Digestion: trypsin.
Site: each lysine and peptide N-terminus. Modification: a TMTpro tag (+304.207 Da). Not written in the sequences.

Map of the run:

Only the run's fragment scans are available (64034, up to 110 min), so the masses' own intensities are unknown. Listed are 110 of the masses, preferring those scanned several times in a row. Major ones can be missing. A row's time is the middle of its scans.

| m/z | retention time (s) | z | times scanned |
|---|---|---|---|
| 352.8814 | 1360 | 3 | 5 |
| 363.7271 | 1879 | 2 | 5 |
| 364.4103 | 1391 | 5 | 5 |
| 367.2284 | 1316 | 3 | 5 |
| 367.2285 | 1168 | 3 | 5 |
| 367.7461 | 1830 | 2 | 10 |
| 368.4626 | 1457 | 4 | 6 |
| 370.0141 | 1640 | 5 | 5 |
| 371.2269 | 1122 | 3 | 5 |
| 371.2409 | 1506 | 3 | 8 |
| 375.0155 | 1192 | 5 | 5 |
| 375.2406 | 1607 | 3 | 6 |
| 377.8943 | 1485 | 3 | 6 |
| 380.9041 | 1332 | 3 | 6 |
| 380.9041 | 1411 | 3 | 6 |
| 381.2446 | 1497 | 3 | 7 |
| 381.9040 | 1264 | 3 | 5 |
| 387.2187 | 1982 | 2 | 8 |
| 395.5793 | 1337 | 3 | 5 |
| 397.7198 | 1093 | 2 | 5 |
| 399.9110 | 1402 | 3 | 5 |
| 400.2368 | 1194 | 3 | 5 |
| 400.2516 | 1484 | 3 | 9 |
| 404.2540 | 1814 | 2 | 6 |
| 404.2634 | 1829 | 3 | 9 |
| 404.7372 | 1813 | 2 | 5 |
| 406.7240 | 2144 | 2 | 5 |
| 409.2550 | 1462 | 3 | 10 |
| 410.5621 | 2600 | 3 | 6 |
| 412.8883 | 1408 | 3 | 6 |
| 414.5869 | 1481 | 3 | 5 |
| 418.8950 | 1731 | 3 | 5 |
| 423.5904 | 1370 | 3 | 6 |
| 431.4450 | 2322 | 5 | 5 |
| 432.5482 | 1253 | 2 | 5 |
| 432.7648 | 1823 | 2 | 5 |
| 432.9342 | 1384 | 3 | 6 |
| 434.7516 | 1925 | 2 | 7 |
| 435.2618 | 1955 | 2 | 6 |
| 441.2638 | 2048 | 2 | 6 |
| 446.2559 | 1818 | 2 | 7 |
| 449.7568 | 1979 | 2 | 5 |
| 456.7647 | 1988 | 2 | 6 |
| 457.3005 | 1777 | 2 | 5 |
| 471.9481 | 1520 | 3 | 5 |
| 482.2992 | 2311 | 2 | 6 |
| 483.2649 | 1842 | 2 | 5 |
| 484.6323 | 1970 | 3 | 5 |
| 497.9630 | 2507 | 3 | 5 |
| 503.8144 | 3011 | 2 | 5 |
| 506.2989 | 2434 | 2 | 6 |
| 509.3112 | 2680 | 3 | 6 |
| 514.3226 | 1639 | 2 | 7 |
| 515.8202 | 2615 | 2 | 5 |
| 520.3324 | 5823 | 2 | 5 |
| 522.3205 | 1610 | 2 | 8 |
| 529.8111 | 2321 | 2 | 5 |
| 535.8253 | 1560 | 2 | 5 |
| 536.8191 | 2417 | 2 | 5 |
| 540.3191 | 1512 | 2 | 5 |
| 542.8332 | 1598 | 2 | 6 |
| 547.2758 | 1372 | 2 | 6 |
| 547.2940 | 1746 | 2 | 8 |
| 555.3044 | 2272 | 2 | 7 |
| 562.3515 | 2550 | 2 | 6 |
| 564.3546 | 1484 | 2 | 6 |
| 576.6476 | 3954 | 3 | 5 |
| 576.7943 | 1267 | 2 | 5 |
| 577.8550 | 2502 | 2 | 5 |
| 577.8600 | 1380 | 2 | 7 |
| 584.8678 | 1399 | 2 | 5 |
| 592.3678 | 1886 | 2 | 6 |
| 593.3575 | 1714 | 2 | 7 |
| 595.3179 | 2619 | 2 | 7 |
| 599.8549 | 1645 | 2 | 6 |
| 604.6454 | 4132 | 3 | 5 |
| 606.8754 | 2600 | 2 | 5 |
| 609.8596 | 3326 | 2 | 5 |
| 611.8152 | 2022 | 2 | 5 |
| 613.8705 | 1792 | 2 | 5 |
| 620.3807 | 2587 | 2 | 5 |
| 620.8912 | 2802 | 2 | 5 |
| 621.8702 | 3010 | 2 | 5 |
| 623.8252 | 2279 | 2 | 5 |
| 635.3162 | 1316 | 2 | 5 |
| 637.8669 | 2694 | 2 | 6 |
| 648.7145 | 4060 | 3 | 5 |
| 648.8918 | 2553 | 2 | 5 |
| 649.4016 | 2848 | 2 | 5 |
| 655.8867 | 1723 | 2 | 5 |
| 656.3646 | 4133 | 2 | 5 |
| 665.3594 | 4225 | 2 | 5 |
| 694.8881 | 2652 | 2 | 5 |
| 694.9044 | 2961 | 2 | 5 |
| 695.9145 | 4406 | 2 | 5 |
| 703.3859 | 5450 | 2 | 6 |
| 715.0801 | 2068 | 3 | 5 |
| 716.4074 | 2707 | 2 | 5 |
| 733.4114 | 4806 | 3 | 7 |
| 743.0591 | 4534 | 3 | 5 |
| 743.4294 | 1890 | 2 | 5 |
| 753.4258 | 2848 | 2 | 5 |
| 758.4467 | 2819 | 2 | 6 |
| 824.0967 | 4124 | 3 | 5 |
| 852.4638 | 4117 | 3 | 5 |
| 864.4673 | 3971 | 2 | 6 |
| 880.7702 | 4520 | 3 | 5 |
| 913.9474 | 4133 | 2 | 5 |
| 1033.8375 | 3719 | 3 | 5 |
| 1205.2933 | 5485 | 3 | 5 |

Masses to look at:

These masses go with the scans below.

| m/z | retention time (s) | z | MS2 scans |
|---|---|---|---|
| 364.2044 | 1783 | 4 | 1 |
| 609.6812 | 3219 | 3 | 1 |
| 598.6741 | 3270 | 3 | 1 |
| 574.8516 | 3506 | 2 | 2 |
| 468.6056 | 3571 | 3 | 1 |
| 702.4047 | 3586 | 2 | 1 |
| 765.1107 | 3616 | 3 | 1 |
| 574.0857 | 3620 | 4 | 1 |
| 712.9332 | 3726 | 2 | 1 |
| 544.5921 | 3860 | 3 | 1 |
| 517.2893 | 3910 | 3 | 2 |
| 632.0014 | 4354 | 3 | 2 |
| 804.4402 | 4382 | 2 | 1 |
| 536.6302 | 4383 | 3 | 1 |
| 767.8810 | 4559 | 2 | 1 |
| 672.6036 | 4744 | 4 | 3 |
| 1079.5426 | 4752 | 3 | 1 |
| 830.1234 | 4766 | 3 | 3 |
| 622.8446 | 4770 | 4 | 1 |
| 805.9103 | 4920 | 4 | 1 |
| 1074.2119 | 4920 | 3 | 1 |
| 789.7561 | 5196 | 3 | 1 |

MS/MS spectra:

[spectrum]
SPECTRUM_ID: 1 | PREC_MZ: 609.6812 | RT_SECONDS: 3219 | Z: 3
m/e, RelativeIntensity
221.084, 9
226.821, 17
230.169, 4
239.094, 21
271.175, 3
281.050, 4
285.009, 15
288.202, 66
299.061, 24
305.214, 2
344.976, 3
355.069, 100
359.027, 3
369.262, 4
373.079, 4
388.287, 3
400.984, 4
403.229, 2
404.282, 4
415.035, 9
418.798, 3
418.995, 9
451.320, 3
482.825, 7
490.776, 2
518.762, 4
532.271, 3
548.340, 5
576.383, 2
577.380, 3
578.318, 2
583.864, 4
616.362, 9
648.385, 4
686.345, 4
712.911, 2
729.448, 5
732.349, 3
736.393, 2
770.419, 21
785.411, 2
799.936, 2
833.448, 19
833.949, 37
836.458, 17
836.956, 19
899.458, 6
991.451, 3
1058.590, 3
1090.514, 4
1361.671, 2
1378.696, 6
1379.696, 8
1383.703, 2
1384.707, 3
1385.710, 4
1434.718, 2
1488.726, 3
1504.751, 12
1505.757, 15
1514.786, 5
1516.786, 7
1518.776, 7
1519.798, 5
Putative peptide: KVQMAEEDLR [confident]
Fragment annotation: 271.175 [y2-NH3] | 288.202 [y2] | 305.214 [whole tag] | 369.262 [b1 2+] | 403.229 [y3] | 418.798 [b2 2+] | 482.825 [b3 2+] | 532.271 [y4] | 548.340 [b4 2+] | 583.864 [b5 2+] | 648.385 [b6 2+] | 712.911 [b7 2+] | 732.349 [y6] | 770.419 [b8 2+] | 991.451 [y8] | 1090.514 [y9]

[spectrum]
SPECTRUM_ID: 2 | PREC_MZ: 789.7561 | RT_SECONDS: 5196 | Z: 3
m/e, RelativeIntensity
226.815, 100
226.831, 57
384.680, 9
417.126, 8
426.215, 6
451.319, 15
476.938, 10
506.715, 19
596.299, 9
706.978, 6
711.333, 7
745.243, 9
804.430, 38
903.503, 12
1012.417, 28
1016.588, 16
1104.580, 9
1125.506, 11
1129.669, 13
Putative peptide: SGM(+15.99)DGEDLILIVPQGTVFR [fairly confident]
Fragment annotation: 417.126 [internal DGED] | 596.299 [b3] | 711.333 [b4] | 804.430 [y7] | 903.503 [y8] | 1012.417 [b7] | 1016.588 [y9] | 1125.506 [b8] | 1129.669 [y10]

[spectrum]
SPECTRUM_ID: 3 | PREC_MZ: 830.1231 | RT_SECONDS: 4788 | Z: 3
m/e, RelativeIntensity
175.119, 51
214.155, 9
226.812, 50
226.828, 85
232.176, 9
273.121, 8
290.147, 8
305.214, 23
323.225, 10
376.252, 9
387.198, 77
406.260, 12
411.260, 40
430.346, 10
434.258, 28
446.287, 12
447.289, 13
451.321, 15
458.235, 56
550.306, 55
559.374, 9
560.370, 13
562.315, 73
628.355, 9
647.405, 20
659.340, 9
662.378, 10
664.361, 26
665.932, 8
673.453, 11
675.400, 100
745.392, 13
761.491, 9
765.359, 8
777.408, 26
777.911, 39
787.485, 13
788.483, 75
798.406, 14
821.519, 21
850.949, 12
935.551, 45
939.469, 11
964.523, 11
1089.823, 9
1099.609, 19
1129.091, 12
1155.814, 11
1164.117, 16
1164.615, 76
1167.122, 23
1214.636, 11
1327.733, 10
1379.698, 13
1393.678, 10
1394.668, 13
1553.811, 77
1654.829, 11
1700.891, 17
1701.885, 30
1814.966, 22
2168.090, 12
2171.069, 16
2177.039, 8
Putative peptide: EQIIFPEIDYDKVDR [confident]
Fragment annotation: 175.119 [y1] | 273.121 [y2-NH3] | 290.147 [y2] | 305.214 [whole tag] | 406.260 [a1] | 411.260 [y4 2+] | 434.258 [b1] | 550.306 [y6 2+] | 562.315 [b2] | 647.405 [a3] | 664.361 [y8 2+] | 675.400 [b3] | 777.408 [y10 2+] | 777.911 [y10 2+ isotope] | 788.483 [b4] | 821.519 [y4] | 850.949 [y11 2+] | 935.551 [b5] | 1099.609 [y6] | 1214.636 [y7] | 1327.733 [y8] | 1553.811 [y10] | 1700.891 [y11] | 1701.885 [y11 isotope]

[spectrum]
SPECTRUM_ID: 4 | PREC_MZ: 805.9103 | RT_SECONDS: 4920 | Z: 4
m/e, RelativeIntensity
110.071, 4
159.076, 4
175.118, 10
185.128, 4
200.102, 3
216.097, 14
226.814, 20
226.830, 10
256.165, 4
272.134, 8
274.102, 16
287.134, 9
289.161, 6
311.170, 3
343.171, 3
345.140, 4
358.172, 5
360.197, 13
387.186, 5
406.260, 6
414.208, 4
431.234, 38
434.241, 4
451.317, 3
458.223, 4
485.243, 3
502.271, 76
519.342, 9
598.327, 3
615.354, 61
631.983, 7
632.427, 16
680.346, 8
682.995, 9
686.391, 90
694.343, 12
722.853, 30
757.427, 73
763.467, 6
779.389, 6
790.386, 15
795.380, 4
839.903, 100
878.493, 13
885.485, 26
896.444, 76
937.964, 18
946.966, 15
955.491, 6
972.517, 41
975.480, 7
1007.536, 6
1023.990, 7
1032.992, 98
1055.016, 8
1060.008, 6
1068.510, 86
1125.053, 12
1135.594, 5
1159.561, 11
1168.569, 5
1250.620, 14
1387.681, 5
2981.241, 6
Putative peptide: TLLMDEQDHGYALTGDALSQAAIAAANR [confident]
Fragment annotation: 110.071 [immonium H] | 159.076 [internal TG] | 175.118 [y1] | 185.128 [internal AL] | 200.102 [internal QA] | 216.097 [internal SQ] | 256.165 [internal AAI] | 272.134 [y2-NH3] | 274.102 [internal TGD] | 287.134 [internal SQA] | 289.161 [y2] | 343.171 [y3-NH3] | 345.140 [internal TGDA] | 358.172 [internal SQAA] | 360.197 [y3] | 387.186 [internal LTGD] | 406.260 [b1] | 414.208 [y4-NH3] | 431.234 [y4] | 485.243 [y5-NH3] | 502.271 [y5] | 519.342 [b2] | 598.327 [y6-NH3] | 615.354 [y6] | 632.427 [b3] | 686.391 [y7] | 694.343 [b9 2+] | 722.853 [b10 2+] | 757.427 [y8] | 763.467 [b4] | 795.380 [b11-H2O 2+] | 839.903 [b12 2+] | 878.493 [b5] | 885.485 [y9] | 896.444 [b13 2+] | 937.964 [b14-H2O 2+] | 946.966 [b14 2+] | 955.491 [y10-NH3] | 972.517 [y10] | 975.480 [b15 2+] | 1007.536 [b6] | 1023.990 [b16-H2O 2+] | 1032.992 [b16 2+] | 1068.510 [b17 2+] | 1125.053 [b18 2+] | 1135.594 [b7] | 1159.561 [b19-H2O 2+] | 1168.569 [b19 2+] | 1250.620 [b8] | 1387.681 [b9]

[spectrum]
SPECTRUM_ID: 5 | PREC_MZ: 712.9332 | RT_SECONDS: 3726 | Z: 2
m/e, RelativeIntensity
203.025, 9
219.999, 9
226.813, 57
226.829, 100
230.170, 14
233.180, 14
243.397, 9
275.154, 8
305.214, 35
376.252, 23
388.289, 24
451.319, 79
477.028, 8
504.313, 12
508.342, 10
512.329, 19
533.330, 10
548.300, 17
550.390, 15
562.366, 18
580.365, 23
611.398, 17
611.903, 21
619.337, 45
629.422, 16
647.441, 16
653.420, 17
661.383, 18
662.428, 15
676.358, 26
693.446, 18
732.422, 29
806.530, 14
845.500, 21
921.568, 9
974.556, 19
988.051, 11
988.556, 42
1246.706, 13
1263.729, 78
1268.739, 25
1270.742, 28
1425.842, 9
Putative peptide: AQDLLEK [fairly confident]
Fragment annotation: 305.214 [whole tag] | 376.252 [b1] | 451.319 [y1] | 504.313 [b2] | 580.365 [y2] | 619.337 [b3] | 693.446 [y3] | 732.422 [b4] | 806.530 [y4] | 845.500 [b5] | 921.568 [y5] | 974.556 [b6]

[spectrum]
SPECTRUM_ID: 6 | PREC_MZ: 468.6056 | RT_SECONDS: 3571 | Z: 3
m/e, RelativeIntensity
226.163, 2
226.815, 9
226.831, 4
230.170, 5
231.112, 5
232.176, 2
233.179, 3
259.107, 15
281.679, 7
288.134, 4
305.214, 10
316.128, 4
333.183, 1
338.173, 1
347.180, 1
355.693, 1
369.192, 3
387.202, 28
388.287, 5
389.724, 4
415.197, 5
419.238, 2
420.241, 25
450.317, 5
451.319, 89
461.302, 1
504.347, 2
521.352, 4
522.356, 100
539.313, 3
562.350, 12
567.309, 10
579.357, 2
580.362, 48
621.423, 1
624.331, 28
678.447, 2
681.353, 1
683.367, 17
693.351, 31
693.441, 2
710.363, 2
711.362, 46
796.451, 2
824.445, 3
Putative peptide: DFGSIEK [confident]
Fragment annotation: 226.163 [y1 2+] | 281.679 [y2-H2O 2+] | 305.214 [whole tag] | 420.241 [b1] | 451.319 [y1] | 539.313 [a2] | 562.350 [y2-H2O] | 567.309 [b2] | 580.362 [y2] | 624.331 [b3] | 683.367 [a4] | 693.351 [b4-H2O] | 693.441 [y3] | 711.362 [b4] | 796.451 [a5] | 824.445 [b5]

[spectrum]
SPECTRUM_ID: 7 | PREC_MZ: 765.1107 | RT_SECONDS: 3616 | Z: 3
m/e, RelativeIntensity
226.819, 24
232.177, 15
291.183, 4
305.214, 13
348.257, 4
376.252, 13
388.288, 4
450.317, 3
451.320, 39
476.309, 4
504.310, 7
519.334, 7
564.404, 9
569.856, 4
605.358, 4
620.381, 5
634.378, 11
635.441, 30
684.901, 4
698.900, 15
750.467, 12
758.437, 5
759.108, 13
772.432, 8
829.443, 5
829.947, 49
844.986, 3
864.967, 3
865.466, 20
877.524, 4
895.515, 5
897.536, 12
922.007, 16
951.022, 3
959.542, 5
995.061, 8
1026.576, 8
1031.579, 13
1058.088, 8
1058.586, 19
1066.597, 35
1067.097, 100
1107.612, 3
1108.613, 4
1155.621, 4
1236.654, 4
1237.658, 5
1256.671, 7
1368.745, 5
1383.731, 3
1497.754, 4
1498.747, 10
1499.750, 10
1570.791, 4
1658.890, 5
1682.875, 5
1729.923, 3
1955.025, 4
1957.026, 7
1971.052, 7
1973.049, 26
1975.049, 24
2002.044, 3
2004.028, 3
Putative peptide: AQTKTEEFDAIK [confident]
Fragment annotation: 305.214 [whole tag] | 348.257 [a1] | 376.252 [b1] | 451.320 [y1] | 504.310 [b2] | 519.334 [b4 2+] | 564.404 [y2] | 569.856 [b5 2+] | 605.358 [b3] | 634.378 [b6 2+] | 635.441 [y3] | 698.900 [b7 2+] | 750.467 [y4] | 759.108 [p-H2O 3+] | 772.432 [b8 2+] | 829.947 [b9 2+] | 844.986 [y9 2+] | 865.466 [b10 2+] | 895.515 [y10 2+] | 897.536 [y5] | 922.007 [b11 2+] | 951.022 [y11-NH3 2+] | 959.542 [y11 2+] | 1026.576 [y6] | 1155.621 [y7] | 1256.671 [y8] | 1658.890 [b9] | 1729.923 [b10]

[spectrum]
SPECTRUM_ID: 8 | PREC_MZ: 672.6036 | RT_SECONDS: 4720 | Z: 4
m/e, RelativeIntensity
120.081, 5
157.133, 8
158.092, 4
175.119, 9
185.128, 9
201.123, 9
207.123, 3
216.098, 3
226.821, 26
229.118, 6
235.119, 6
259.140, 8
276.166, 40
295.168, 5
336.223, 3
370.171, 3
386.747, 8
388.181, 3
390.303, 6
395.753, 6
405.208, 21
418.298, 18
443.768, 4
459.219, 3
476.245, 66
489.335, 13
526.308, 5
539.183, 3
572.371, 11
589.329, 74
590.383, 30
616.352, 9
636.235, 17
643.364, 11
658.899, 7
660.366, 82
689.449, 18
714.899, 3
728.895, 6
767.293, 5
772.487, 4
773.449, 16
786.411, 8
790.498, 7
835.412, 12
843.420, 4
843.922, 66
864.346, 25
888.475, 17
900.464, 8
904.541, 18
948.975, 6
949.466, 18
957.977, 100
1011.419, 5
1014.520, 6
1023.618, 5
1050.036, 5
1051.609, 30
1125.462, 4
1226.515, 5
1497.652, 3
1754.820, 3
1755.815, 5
Putative peptide: IATVTNFPHGNDDIDIALAETR [confident]
Fragment annotation: 120.081 [immonium F] | 157.133 [internal IA-CO] | 158.092 [y1-NH3] | 175.119 [y1] | 185.128 [internal IA] | 201.123 [internal TV] | 207.123 [internal PH-CO] | 216.098 [internal TN] | 229.118 [internal DI] | 235.119 [internal PH] | 259.140 [y2-NH3] | 276.166 [y2] | 295.168 [y5 2+] | 388.181 [y3-NH3] | 390.303 [a1] | 405.208 [y3] | 418.298 [b1] | 459.219 [y4-NH3] | 476.245 [y4] | 489.335 [b2] | 572.371 [b3-H2O] | 589.329 [y5] | 590.383 [b3] | 636.235 [internal PHGNDD] | 643.364 [b9 2+] | 660.366 [y6] | 689.449 [b4] | 728.895 [b11 2+] | 772.487 [b5-H2O] | 773.449 [y7] | 786.411 [b12 2+] | 790.498 [b5] | 835.412 [b13-NH3 2+] | 843.922 [b13 2+] | 888.475 [y8] | 900.464 [b14 2+] | 904.541 [b6] | 948.975 [b15-H2O 2+] | 957.977 [b15 2+] | 1014.520 [b16 2+] | 1023.618 [a7] | 1050.036 [b17 2+] | 1051.609 [b7]

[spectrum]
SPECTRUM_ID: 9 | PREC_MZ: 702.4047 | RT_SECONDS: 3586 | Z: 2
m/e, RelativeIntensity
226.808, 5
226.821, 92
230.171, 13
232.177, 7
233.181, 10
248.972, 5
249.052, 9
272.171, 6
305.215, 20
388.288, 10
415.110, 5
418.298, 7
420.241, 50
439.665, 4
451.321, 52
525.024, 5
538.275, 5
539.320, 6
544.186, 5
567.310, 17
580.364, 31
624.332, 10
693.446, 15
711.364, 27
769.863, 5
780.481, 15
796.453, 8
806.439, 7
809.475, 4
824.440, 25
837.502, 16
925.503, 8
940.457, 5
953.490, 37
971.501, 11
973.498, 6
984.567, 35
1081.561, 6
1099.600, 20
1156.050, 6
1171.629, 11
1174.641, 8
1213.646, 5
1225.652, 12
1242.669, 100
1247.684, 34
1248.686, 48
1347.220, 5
The same neutral mass as scan 6, in a different charge state and at about the same time. Recurring here: that scan's b1, b2, b3, b4, y1, y2 and y3.
Putative peptide: DFGSIEK [confident]
Fragment annotation: 305.215 [whole tag] | 420.241 [b1] | 451.321 [y1] | 539.320 [a2] | 567.310 [b2] | 580.364 [y2] | 624.332 [b3] | 693.446 [y3] | 711.364 [b4] | 780.481 [y4] | 806.439 [b5-H2O] | 837.502 [y5] | 953.490 [b6] | 984.567 [y6]

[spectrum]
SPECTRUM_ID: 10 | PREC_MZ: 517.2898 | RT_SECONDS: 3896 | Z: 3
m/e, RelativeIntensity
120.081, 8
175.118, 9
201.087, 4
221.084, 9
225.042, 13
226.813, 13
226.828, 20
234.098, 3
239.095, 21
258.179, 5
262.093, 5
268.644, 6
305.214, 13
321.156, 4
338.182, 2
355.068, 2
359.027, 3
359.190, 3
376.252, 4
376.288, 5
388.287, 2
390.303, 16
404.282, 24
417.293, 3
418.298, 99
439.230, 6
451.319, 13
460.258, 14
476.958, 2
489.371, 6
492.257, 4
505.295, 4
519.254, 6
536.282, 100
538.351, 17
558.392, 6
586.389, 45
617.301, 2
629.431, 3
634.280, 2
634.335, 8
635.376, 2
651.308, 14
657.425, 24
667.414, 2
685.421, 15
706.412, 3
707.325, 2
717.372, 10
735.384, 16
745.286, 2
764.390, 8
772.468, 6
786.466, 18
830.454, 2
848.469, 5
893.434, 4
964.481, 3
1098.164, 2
Putative peptide: LPAAEIDPTYR [confident]
Fragment annotation: 175.118 [y1] | 201.087 [internal AE] | 268.644 [y4 2+] | 305.214 [whole tag] | 321.156 [y2-NH3] | 338.182 [y2] | 390.303 [a1] | 418.298 [b1] | 439.230 [y3] | 519.254 [y4-NH3] | 536.282 [y4] | 558.392 [a3] | 586.389 [b3] | 629.431 [a4] | 634.280 [y5-NH3] | 651.308 [y5] | 657.425 [b4] | 764.390 [y6] | 786.466 [b5] | 893.434 [y7] | 964.481 [y8]

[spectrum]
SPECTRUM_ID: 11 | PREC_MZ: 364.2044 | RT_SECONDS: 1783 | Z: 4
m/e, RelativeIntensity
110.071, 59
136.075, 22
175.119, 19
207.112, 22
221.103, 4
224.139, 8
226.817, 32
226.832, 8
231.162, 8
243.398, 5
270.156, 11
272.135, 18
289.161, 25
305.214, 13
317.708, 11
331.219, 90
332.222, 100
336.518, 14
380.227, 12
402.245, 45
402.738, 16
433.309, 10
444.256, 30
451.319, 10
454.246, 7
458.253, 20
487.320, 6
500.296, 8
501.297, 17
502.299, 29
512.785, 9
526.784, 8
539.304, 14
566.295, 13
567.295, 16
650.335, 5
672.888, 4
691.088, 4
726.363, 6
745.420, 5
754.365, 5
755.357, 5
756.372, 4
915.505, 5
Putative peptide: RYYQHLNR [confident]
Fragment annotation: 110.071 [immonium H] | 136.075 [immonium Y] | 175.119 [y1] | 231.162 [b1 2+] | 270.156 [y4 2+] | 272.135 [y2-NH3] | 289.161 [y2] | 305.214 [whole tag] | 402.245 [y3] | 458.253 [b4 2+] | 526.784 [b5 2+] | 539.304 [y4] | 650.335 [y5-NH3] | 915.505 [b4]

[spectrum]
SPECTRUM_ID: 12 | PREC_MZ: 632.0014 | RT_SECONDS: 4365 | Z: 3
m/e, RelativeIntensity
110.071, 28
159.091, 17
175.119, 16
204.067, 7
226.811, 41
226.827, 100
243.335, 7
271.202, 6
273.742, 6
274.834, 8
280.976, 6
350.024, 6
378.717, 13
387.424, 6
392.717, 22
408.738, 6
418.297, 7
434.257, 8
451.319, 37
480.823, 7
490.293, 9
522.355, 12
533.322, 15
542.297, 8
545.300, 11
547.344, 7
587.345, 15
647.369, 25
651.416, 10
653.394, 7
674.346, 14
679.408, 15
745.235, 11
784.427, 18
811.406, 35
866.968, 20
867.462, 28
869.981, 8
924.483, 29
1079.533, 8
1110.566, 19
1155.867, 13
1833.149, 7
Putative peptide: EVNHWLHELEAGR [confident]
Fragment annotation: 110.071 [immonium H] | 159.091 [immonium W] | 175.119 [y1] | 392.717 [b4 2+] | 434.257 [b1] | 533.322 [b2] | 542.297 [b6 2+] | 545.300 [y5] | 647.369 [b3] | 674.346 [y6] | 784.427 [b4] | 811.406 [y7] | 924.483 [y8] | 1110.566 [y9]

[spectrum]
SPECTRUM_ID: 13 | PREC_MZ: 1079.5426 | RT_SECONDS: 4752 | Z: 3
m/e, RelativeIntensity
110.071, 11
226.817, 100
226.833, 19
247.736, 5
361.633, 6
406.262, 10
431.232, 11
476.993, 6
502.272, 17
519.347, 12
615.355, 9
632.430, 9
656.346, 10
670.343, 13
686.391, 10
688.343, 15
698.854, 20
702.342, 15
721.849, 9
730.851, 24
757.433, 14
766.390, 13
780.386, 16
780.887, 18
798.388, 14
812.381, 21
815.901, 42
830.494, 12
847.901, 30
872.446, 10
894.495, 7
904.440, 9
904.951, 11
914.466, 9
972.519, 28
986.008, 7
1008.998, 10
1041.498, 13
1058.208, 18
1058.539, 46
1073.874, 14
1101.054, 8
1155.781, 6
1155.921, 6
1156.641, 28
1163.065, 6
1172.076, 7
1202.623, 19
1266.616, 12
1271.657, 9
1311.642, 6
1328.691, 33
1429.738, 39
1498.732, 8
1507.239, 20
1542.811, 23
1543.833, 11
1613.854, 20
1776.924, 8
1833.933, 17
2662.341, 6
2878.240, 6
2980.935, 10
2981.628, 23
Relative to scan 4, the neutral mass is about 15.99 Da heavier. Recurring here: that scan's b2, b3, y4, y5, y6, y7, y8 and y10. Moved by the same mass, divided by the ion's charge: that scan's b5 to 894.495, b8 to 1266.616, b9 2+ to 702.342, b10 2+ to 730.851, b12 2+ to 847.901.
Putative peptide: TLLM(+15.99)DEQDHGYALTGDALSQAAIAAANR [confident]
Fragment annotation: 110.071 [immonium H] | 406.262 [b1] | 431.232 [y4] | 502.272 [y5] | 519.347 [b2] | 615.355 [y6] | 632.430 [b3] | 656.346 [y14-NH3 2+] | 686.391 [y7] | 702.342 [b9 2+] | 721.849 [b10-H2O 2+] | 730.851 [b10 2+] | 757.433 [y8] | 812.381 [b11 2+] | 830.494 [b5-CH4SO] | 847.901 [b12 2+] | 894.495 [b5] | 904.440 [b13 2+] | 972.519 [y10] | 986.008 [y20 2+] | 1058.208 [p-CH4SO 3+] | 1058.539 [p-CH4SO 3+ isotope] | 1073.874 [p-NH3 3+] | 1156.641 [y12] | 1163.065 [y23-H2O 2+] | 1172.076 [y23 2+] | 1202.623 [b8-CH4SO] | 1266.616 [b8] | 1271.657 [y13] | 1311.642 [b22 2+] | 1328.691 [y14] | 1429.738 [y15] | 1542.811 [y16] | 1613.854 [y17] | 1776.924 [y18] | 1833.933 [y19]

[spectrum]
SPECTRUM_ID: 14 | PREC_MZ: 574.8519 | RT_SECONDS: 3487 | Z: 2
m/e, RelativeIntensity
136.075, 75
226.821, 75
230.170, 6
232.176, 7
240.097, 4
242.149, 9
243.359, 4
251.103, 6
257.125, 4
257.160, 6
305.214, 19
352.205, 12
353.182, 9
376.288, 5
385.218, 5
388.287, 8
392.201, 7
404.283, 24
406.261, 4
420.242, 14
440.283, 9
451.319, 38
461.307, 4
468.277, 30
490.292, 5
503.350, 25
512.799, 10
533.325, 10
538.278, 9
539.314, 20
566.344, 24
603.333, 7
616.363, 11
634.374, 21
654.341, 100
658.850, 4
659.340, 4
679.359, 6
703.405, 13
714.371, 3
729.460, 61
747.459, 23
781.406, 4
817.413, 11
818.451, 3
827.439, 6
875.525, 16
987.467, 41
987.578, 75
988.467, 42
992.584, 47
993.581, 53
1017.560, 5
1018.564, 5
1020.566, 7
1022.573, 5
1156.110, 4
Putative peptide: DLTLQVR [leaning]
Fragment annotation: 257.160 [y2-NH3] | 305.214 [whole tag] | 385.218 [y3-NH3] | 420.242 [b1] | 533.325 [b2] | 566.344 [p-NH3 2+] | 616.363 [b3-H2O] | 634.374 [b3] | 729.460 [y6] | 747.459 [b4] | 875.525 [b5]

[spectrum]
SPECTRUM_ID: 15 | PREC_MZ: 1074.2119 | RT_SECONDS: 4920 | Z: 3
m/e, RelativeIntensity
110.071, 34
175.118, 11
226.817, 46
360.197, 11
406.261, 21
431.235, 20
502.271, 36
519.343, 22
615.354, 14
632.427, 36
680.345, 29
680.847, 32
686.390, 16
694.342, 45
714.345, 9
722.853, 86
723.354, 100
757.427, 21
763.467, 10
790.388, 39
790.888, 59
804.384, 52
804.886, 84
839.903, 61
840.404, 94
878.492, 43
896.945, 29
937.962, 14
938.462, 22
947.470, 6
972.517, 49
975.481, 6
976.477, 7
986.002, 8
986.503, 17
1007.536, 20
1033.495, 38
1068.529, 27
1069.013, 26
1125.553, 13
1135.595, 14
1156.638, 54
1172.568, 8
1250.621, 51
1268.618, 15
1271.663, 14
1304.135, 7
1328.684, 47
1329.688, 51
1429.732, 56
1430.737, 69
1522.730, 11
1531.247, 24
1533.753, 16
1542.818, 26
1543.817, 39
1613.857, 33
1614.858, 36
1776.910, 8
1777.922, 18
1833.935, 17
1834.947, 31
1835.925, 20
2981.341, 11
Same neutral mass as scan 4, at another charge and at about the same time. Recurring here: scan 4's y1, y3, y4, y5, y6, y7, y8 and y10.
Putative peptide: TLLMDEQDHGYALTGDALSQAAIAAANR [confident]
Fragment annotation: 110.071 [immonium H] | 175.118 [y1] | 360.197 [y3] | 406.261 [b1] | 431.235 [y4] | 502.271 [y5] | 519.343 [b2] | 615.354 [y6] | 632.427 [b3] | 686.390 [y7] | 694.342 [b9 2+] | 714.345 [b10-NH3 2+] | 722.853 [b10 2+] | 723.354 [b10 2+ isotope] | 757.427 [y8] | 763.467 [b4] | 804.384 [b11 2+] | 804.886 [b11 2+ isotope] | 839.903 [b12 2+] | 840.404 [b12 2+ isotope] | 878.492 [b5] | 937.962 [b14-H2O 2+] | 938.462 [b14-NH3 2+] | 972.517 [y10] | 975.481 [b15 2+] | 986.002 [y20 2+] | 986.503 [y20 2+ isotope] | 1007.536 [b6] | 1135.595 [b7] | 1156.638 [y12] | 1250.621 [b8] | 1271.663 [y13] | 1328.684 [y14] | 1329.688 [y14 isotope] | 1429.732 [y15] | 1430.737 [y15 isotope] | 1542.818 [y16] | 1543.817 [y16 isotope] | 1613.857 [y17] | 1614.858 [y17 isotope] | 1776.910 [y18] | 1833.935 [y19] | 1834.947 [y19 isotope]

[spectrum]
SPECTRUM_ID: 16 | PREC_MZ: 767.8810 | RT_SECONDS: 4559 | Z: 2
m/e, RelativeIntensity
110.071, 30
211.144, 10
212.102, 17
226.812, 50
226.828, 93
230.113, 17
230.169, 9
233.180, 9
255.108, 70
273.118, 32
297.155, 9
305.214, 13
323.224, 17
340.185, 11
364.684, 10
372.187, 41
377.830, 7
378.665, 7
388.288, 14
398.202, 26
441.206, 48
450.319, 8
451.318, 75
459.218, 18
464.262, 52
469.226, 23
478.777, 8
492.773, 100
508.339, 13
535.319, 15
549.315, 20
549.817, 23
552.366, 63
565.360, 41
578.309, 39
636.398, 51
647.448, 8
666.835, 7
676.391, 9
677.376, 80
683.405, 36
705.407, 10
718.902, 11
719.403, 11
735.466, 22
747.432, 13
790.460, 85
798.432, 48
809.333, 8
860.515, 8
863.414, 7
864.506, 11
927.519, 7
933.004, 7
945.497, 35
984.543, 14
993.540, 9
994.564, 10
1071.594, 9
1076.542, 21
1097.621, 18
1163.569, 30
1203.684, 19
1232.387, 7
Putative peptide: unidentified
A peptide near this m/z would explain some peaks: TGDVIHGLPLEEVAGGK, 3+, precursor 767.44. Ions: 451.318 [y1] | 508.339 [y2] | 565.360 [y3] | 578.309 [b3] | 636.398 [y4] | 677.376 [b4] | 735.466 [y5] | 790.460 [b5] | 864.506 [y6] | 927.519 [b6] | 984.543 [b7] | 1097.621 [b8] | 1203.684 [y9]

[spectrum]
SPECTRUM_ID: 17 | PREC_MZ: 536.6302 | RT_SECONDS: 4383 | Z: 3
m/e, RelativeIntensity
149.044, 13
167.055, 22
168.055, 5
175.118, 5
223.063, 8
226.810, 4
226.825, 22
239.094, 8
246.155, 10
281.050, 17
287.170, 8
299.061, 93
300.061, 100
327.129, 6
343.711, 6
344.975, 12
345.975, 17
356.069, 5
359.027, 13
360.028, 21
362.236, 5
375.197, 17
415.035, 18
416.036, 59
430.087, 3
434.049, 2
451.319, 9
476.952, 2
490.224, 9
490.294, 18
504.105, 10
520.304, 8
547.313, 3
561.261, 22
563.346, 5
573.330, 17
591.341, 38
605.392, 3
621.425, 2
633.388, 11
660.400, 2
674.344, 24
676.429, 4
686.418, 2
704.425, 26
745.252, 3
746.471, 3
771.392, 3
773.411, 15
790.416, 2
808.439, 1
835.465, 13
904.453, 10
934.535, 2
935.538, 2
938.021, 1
Putative peptide: GQTLMVLADEAR [confident]
Fragment annotation: 175.118 [y1] | 246.155 [y2] | 362.236 [b1] | 375.197 [y3] | 490.224 [y4] | 490.294 [b2] | 561.261 [y5] | 563.346 [a3] | 573.330 [b3-H2O] | 591.341 [b3] | 674.344 [y6] | 676.429 [a4] | 686.418 [b4-H2O] | 704.425 [b4] | 773.411 [y7] | 835.465 [b5] | 904.453 [y8] | 934.535 [b6] | 935.538 [b6 isotope]

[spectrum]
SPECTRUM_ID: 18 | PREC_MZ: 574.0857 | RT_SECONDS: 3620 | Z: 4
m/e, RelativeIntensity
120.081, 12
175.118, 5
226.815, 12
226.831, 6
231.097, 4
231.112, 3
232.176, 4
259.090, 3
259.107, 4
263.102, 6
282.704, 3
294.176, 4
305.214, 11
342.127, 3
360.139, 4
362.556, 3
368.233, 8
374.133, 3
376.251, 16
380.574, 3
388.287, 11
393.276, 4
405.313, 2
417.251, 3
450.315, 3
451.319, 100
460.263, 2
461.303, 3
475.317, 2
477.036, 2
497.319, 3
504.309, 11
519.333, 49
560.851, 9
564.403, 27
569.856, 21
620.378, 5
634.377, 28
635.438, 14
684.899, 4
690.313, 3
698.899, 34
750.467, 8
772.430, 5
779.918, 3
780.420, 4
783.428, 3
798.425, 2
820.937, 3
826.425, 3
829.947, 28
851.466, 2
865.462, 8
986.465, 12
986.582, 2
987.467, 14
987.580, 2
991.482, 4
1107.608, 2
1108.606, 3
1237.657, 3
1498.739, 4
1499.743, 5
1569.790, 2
Same neutral mass as scan 7, at another charge and at about the same time. Recurring here: scan 7's b7 2+, b8 2+, b9 2+, b10 2+, y1, y2, y3 and y4.
Putative peptide: AQTKTEEFDAIK [confident]
Fragment annotation: 120.081 [immonium F] | 231.097 [internal TE] | 259.090 [internal EE] | 263.102 [internal FD] | 282.704 [y2 2+] | 305.214 [whole tag] | 342.127 [internal TEE-H2O] | 360.139 [internal TEE] | 376.251 [b1] | 451.319 [y1] | 504.309 [b2] | 519.333 [b4 2+] | 560.851 [b5-H2O 2+] | 564.403 [y2] | 569.856 [b5 2+] | 634.377 [b6 2+] | 635.438 [y3] | 698.899 [b7 2+] | 750.467 [y4] | 772.430 [b8 2+] | 820.937 [b9-H2O 2+] | 829.947 [b9 2+] | 865.462 [b10 2+]

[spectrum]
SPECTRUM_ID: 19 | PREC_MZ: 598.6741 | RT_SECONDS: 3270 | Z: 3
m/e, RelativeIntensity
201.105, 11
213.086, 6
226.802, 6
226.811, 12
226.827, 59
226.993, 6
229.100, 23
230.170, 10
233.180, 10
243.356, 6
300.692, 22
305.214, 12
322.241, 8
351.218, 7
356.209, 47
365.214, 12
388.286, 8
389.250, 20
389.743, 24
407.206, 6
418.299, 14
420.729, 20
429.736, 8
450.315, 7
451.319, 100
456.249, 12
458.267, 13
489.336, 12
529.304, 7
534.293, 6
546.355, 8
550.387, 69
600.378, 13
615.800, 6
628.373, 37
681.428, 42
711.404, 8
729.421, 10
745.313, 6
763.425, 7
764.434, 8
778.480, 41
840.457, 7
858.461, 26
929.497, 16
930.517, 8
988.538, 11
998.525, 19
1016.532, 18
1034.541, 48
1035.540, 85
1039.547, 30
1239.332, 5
Putative peptide: H(+15.99)AVTEASPMVK [fairly confident]
Fragment annotation: 201.105 [internal PM-CO] | 229.100 [internal PM] | 305.214 [whole tag] | 356.209 [b4-H2O 2+] | 365.214 [b4 2+] | 389.743 [y4 2+] | 420.729 [b5-H2O 2+] | 429.736 [b5 2+] | 451.319 [y1] | 456.249 [b6-H2O 2+] | 458.267 [b1] | 529.304 [b2] | 550.387 [y2] | 600.378 [a3] | 628.373 [b3] | 681.428 [y3] | 711.404 [b4-H2O] | 729.421 [b4] | 778.480 [y4] | 840.457 [b5-H2O] | 858.461 [b5] | 929.497 [b6] | 988.538 [a7] | 998.525 [b7-H2O] | 1016.532 [b7]

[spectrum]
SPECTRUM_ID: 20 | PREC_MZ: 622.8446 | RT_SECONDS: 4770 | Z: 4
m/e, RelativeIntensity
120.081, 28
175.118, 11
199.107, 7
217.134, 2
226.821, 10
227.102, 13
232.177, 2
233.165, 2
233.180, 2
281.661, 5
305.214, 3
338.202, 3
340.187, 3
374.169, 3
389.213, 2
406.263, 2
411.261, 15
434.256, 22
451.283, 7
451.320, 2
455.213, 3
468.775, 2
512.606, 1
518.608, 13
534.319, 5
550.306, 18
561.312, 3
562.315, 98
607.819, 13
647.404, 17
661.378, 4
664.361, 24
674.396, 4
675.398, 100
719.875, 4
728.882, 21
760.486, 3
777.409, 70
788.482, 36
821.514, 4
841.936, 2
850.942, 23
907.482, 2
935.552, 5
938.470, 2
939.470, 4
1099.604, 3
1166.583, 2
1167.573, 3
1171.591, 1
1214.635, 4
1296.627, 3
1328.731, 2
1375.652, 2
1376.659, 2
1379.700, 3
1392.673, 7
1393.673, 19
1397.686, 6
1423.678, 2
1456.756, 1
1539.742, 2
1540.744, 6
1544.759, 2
The same neutral mass as scan 3, in a different charge state and at about the same time. Recurring here: that scan's y4, y4 2+, y6, y6 2+, y7, y8 2+, y10 2+ and y11 2+.
Putative peptide: EQIIFPEIDYDKVDR [confident]
Fragment annotation: 120.081 [immonium F] | 175.118 [y1] | 199.107 [internal PE-CO] | 227.102 [internal PE] | 305.214 [whole tag] | 340.187 [internal PEI] | 374.169 [internal FPE] | 389.213 [y3] | 406.263 [a1] | 411.261 [y4 2+] | 434.256 [b1] | 455.213 [internal PEID] | 468.775 [y5 2+] | 518.608 [y10 3+] | 534.319 [a2] | 550.306 [y6 2+] | 562.315 [b2] | 607.819 [y7 2+] | 647.404 [a3] | 664.361 [y8 2+] | 675.398 [b3] | 719.875 [y9-H2O 2+] | 728.882 [y9 2+] | 760.486 [a4] | 777.409 [y10 2+] | 788.482 [b4] | 821.514 [y4] | 841.936 [y11-H2O 2+] | 850.942 [y11 2+] | 907.482 [y12 2+] | 935.552 [b5] | 1099.604 [y6] | 1214.635 [y7] | 1456.756 [y9]

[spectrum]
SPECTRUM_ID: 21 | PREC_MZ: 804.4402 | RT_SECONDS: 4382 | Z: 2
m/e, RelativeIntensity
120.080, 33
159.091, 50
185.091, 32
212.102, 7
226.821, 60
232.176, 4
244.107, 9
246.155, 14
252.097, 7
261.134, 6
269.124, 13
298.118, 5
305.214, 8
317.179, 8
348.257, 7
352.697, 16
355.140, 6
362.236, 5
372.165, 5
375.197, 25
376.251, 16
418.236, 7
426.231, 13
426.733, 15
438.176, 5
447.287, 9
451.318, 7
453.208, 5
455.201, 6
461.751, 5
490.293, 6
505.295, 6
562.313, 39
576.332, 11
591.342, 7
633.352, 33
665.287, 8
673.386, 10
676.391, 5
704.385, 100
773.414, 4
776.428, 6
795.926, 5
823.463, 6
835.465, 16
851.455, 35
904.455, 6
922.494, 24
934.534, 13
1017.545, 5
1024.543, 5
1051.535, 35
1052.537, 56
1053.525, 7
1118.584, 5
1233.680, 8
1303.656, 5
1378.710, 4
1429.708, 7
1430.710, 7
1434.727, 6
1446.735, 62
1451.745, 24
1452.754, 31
Same neutral mass as scan 17, at another charge and at about the same time. The peaks in common include that scan's b2, b3, b5, b6, y2, y3, y7 and y8.
Putative peptide: GQTLMVLADEAR [fairly confident]
Fragment annotation: 246.155 [y2] | 305.214 [whole tag] | 362.236 [b1] | 375.197 [y3] | 490.293 [b2] | 591.342 [b3] | 773.414 [y7] | 795.926 [p-NH3 2+] | 835.465 [b5] | 904.455 [y8] | 934.534 [b6] | 1017.545 [y9] | 1118.584 [y10] | 1233.680 [b9]

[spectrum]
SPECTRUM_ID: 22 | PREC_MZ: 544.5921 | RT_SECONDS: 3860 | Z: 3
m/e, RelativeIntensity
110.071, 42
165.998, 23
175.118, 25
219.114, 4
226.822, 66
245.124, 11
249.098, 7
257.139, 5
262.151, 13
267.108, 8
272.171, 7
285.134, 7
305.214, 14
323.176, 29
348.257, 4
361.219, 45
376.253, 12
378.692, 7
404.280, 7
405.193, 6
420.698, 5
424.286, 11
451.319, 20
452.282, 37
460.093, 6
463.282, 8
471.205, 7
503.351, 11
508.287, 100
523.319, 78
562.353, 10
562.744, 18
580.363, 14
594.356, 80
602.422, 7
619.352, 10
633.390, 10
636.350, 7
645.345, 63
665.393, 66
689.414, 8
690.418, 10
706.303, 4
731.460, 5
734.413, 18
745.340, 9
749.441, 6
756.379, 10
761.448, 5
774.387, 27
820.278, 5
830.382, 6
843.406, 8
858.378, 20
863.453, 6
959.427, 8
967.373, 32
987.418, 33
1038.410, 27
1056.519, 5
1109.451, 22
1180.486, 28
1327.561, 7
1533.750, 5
Putative peptide: no reliable match

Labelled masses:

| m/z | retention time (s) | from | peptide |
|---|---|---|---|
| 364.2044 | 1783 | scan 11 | RYYQHLNR |
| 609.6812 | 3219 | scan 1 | KVQMAEEDLR |
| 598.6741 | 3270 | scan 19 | H(+15.99)AVTEASPMVK |
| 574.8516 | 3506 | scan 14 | DLTLQVR (uncertain) |
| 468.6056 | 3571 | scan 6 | DFGSIEK |
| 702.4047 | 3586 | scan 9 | DFGSIEK |
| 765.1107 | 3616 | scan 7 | AQTKTEEFDAIK |
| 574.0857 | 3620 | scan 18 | AQTKTEEFDAIK |
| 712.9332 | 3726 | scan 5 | AQDLLEK |
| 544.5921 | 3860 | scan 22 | not assigned |
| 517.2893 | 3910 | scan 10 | LPAAEIDPTYR |
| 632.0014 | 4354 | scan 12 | EVNHWLHELEAGR |
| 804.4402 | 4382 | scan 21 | GQTLMVLADEAR |
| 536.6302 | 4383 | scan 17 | GQTLMVLADEAR |
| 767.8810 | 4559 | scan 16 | not assigned |
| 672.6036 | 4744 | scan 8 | IATVTNFPHGNDDIDIALAETR |
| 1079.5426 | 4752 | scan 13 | TLLM(+15.99)DEQDHGYALTGDALSQAAIAAANR |
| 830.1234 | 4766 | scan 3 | EQIIFPEIDYDKVDR |
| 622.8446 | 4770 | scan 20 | EQIIFPEIDYDKVDR |
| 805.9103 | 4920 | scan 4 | TLLMDEQDHGYALTGDALSQAAIAAANR |
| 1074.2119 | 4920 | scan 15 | TLLMDEQDHGYALTGDALSQAAIAAANR |
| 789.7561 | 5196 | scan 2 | SGM(+15.99)DGEDLILIVPQGTVFR |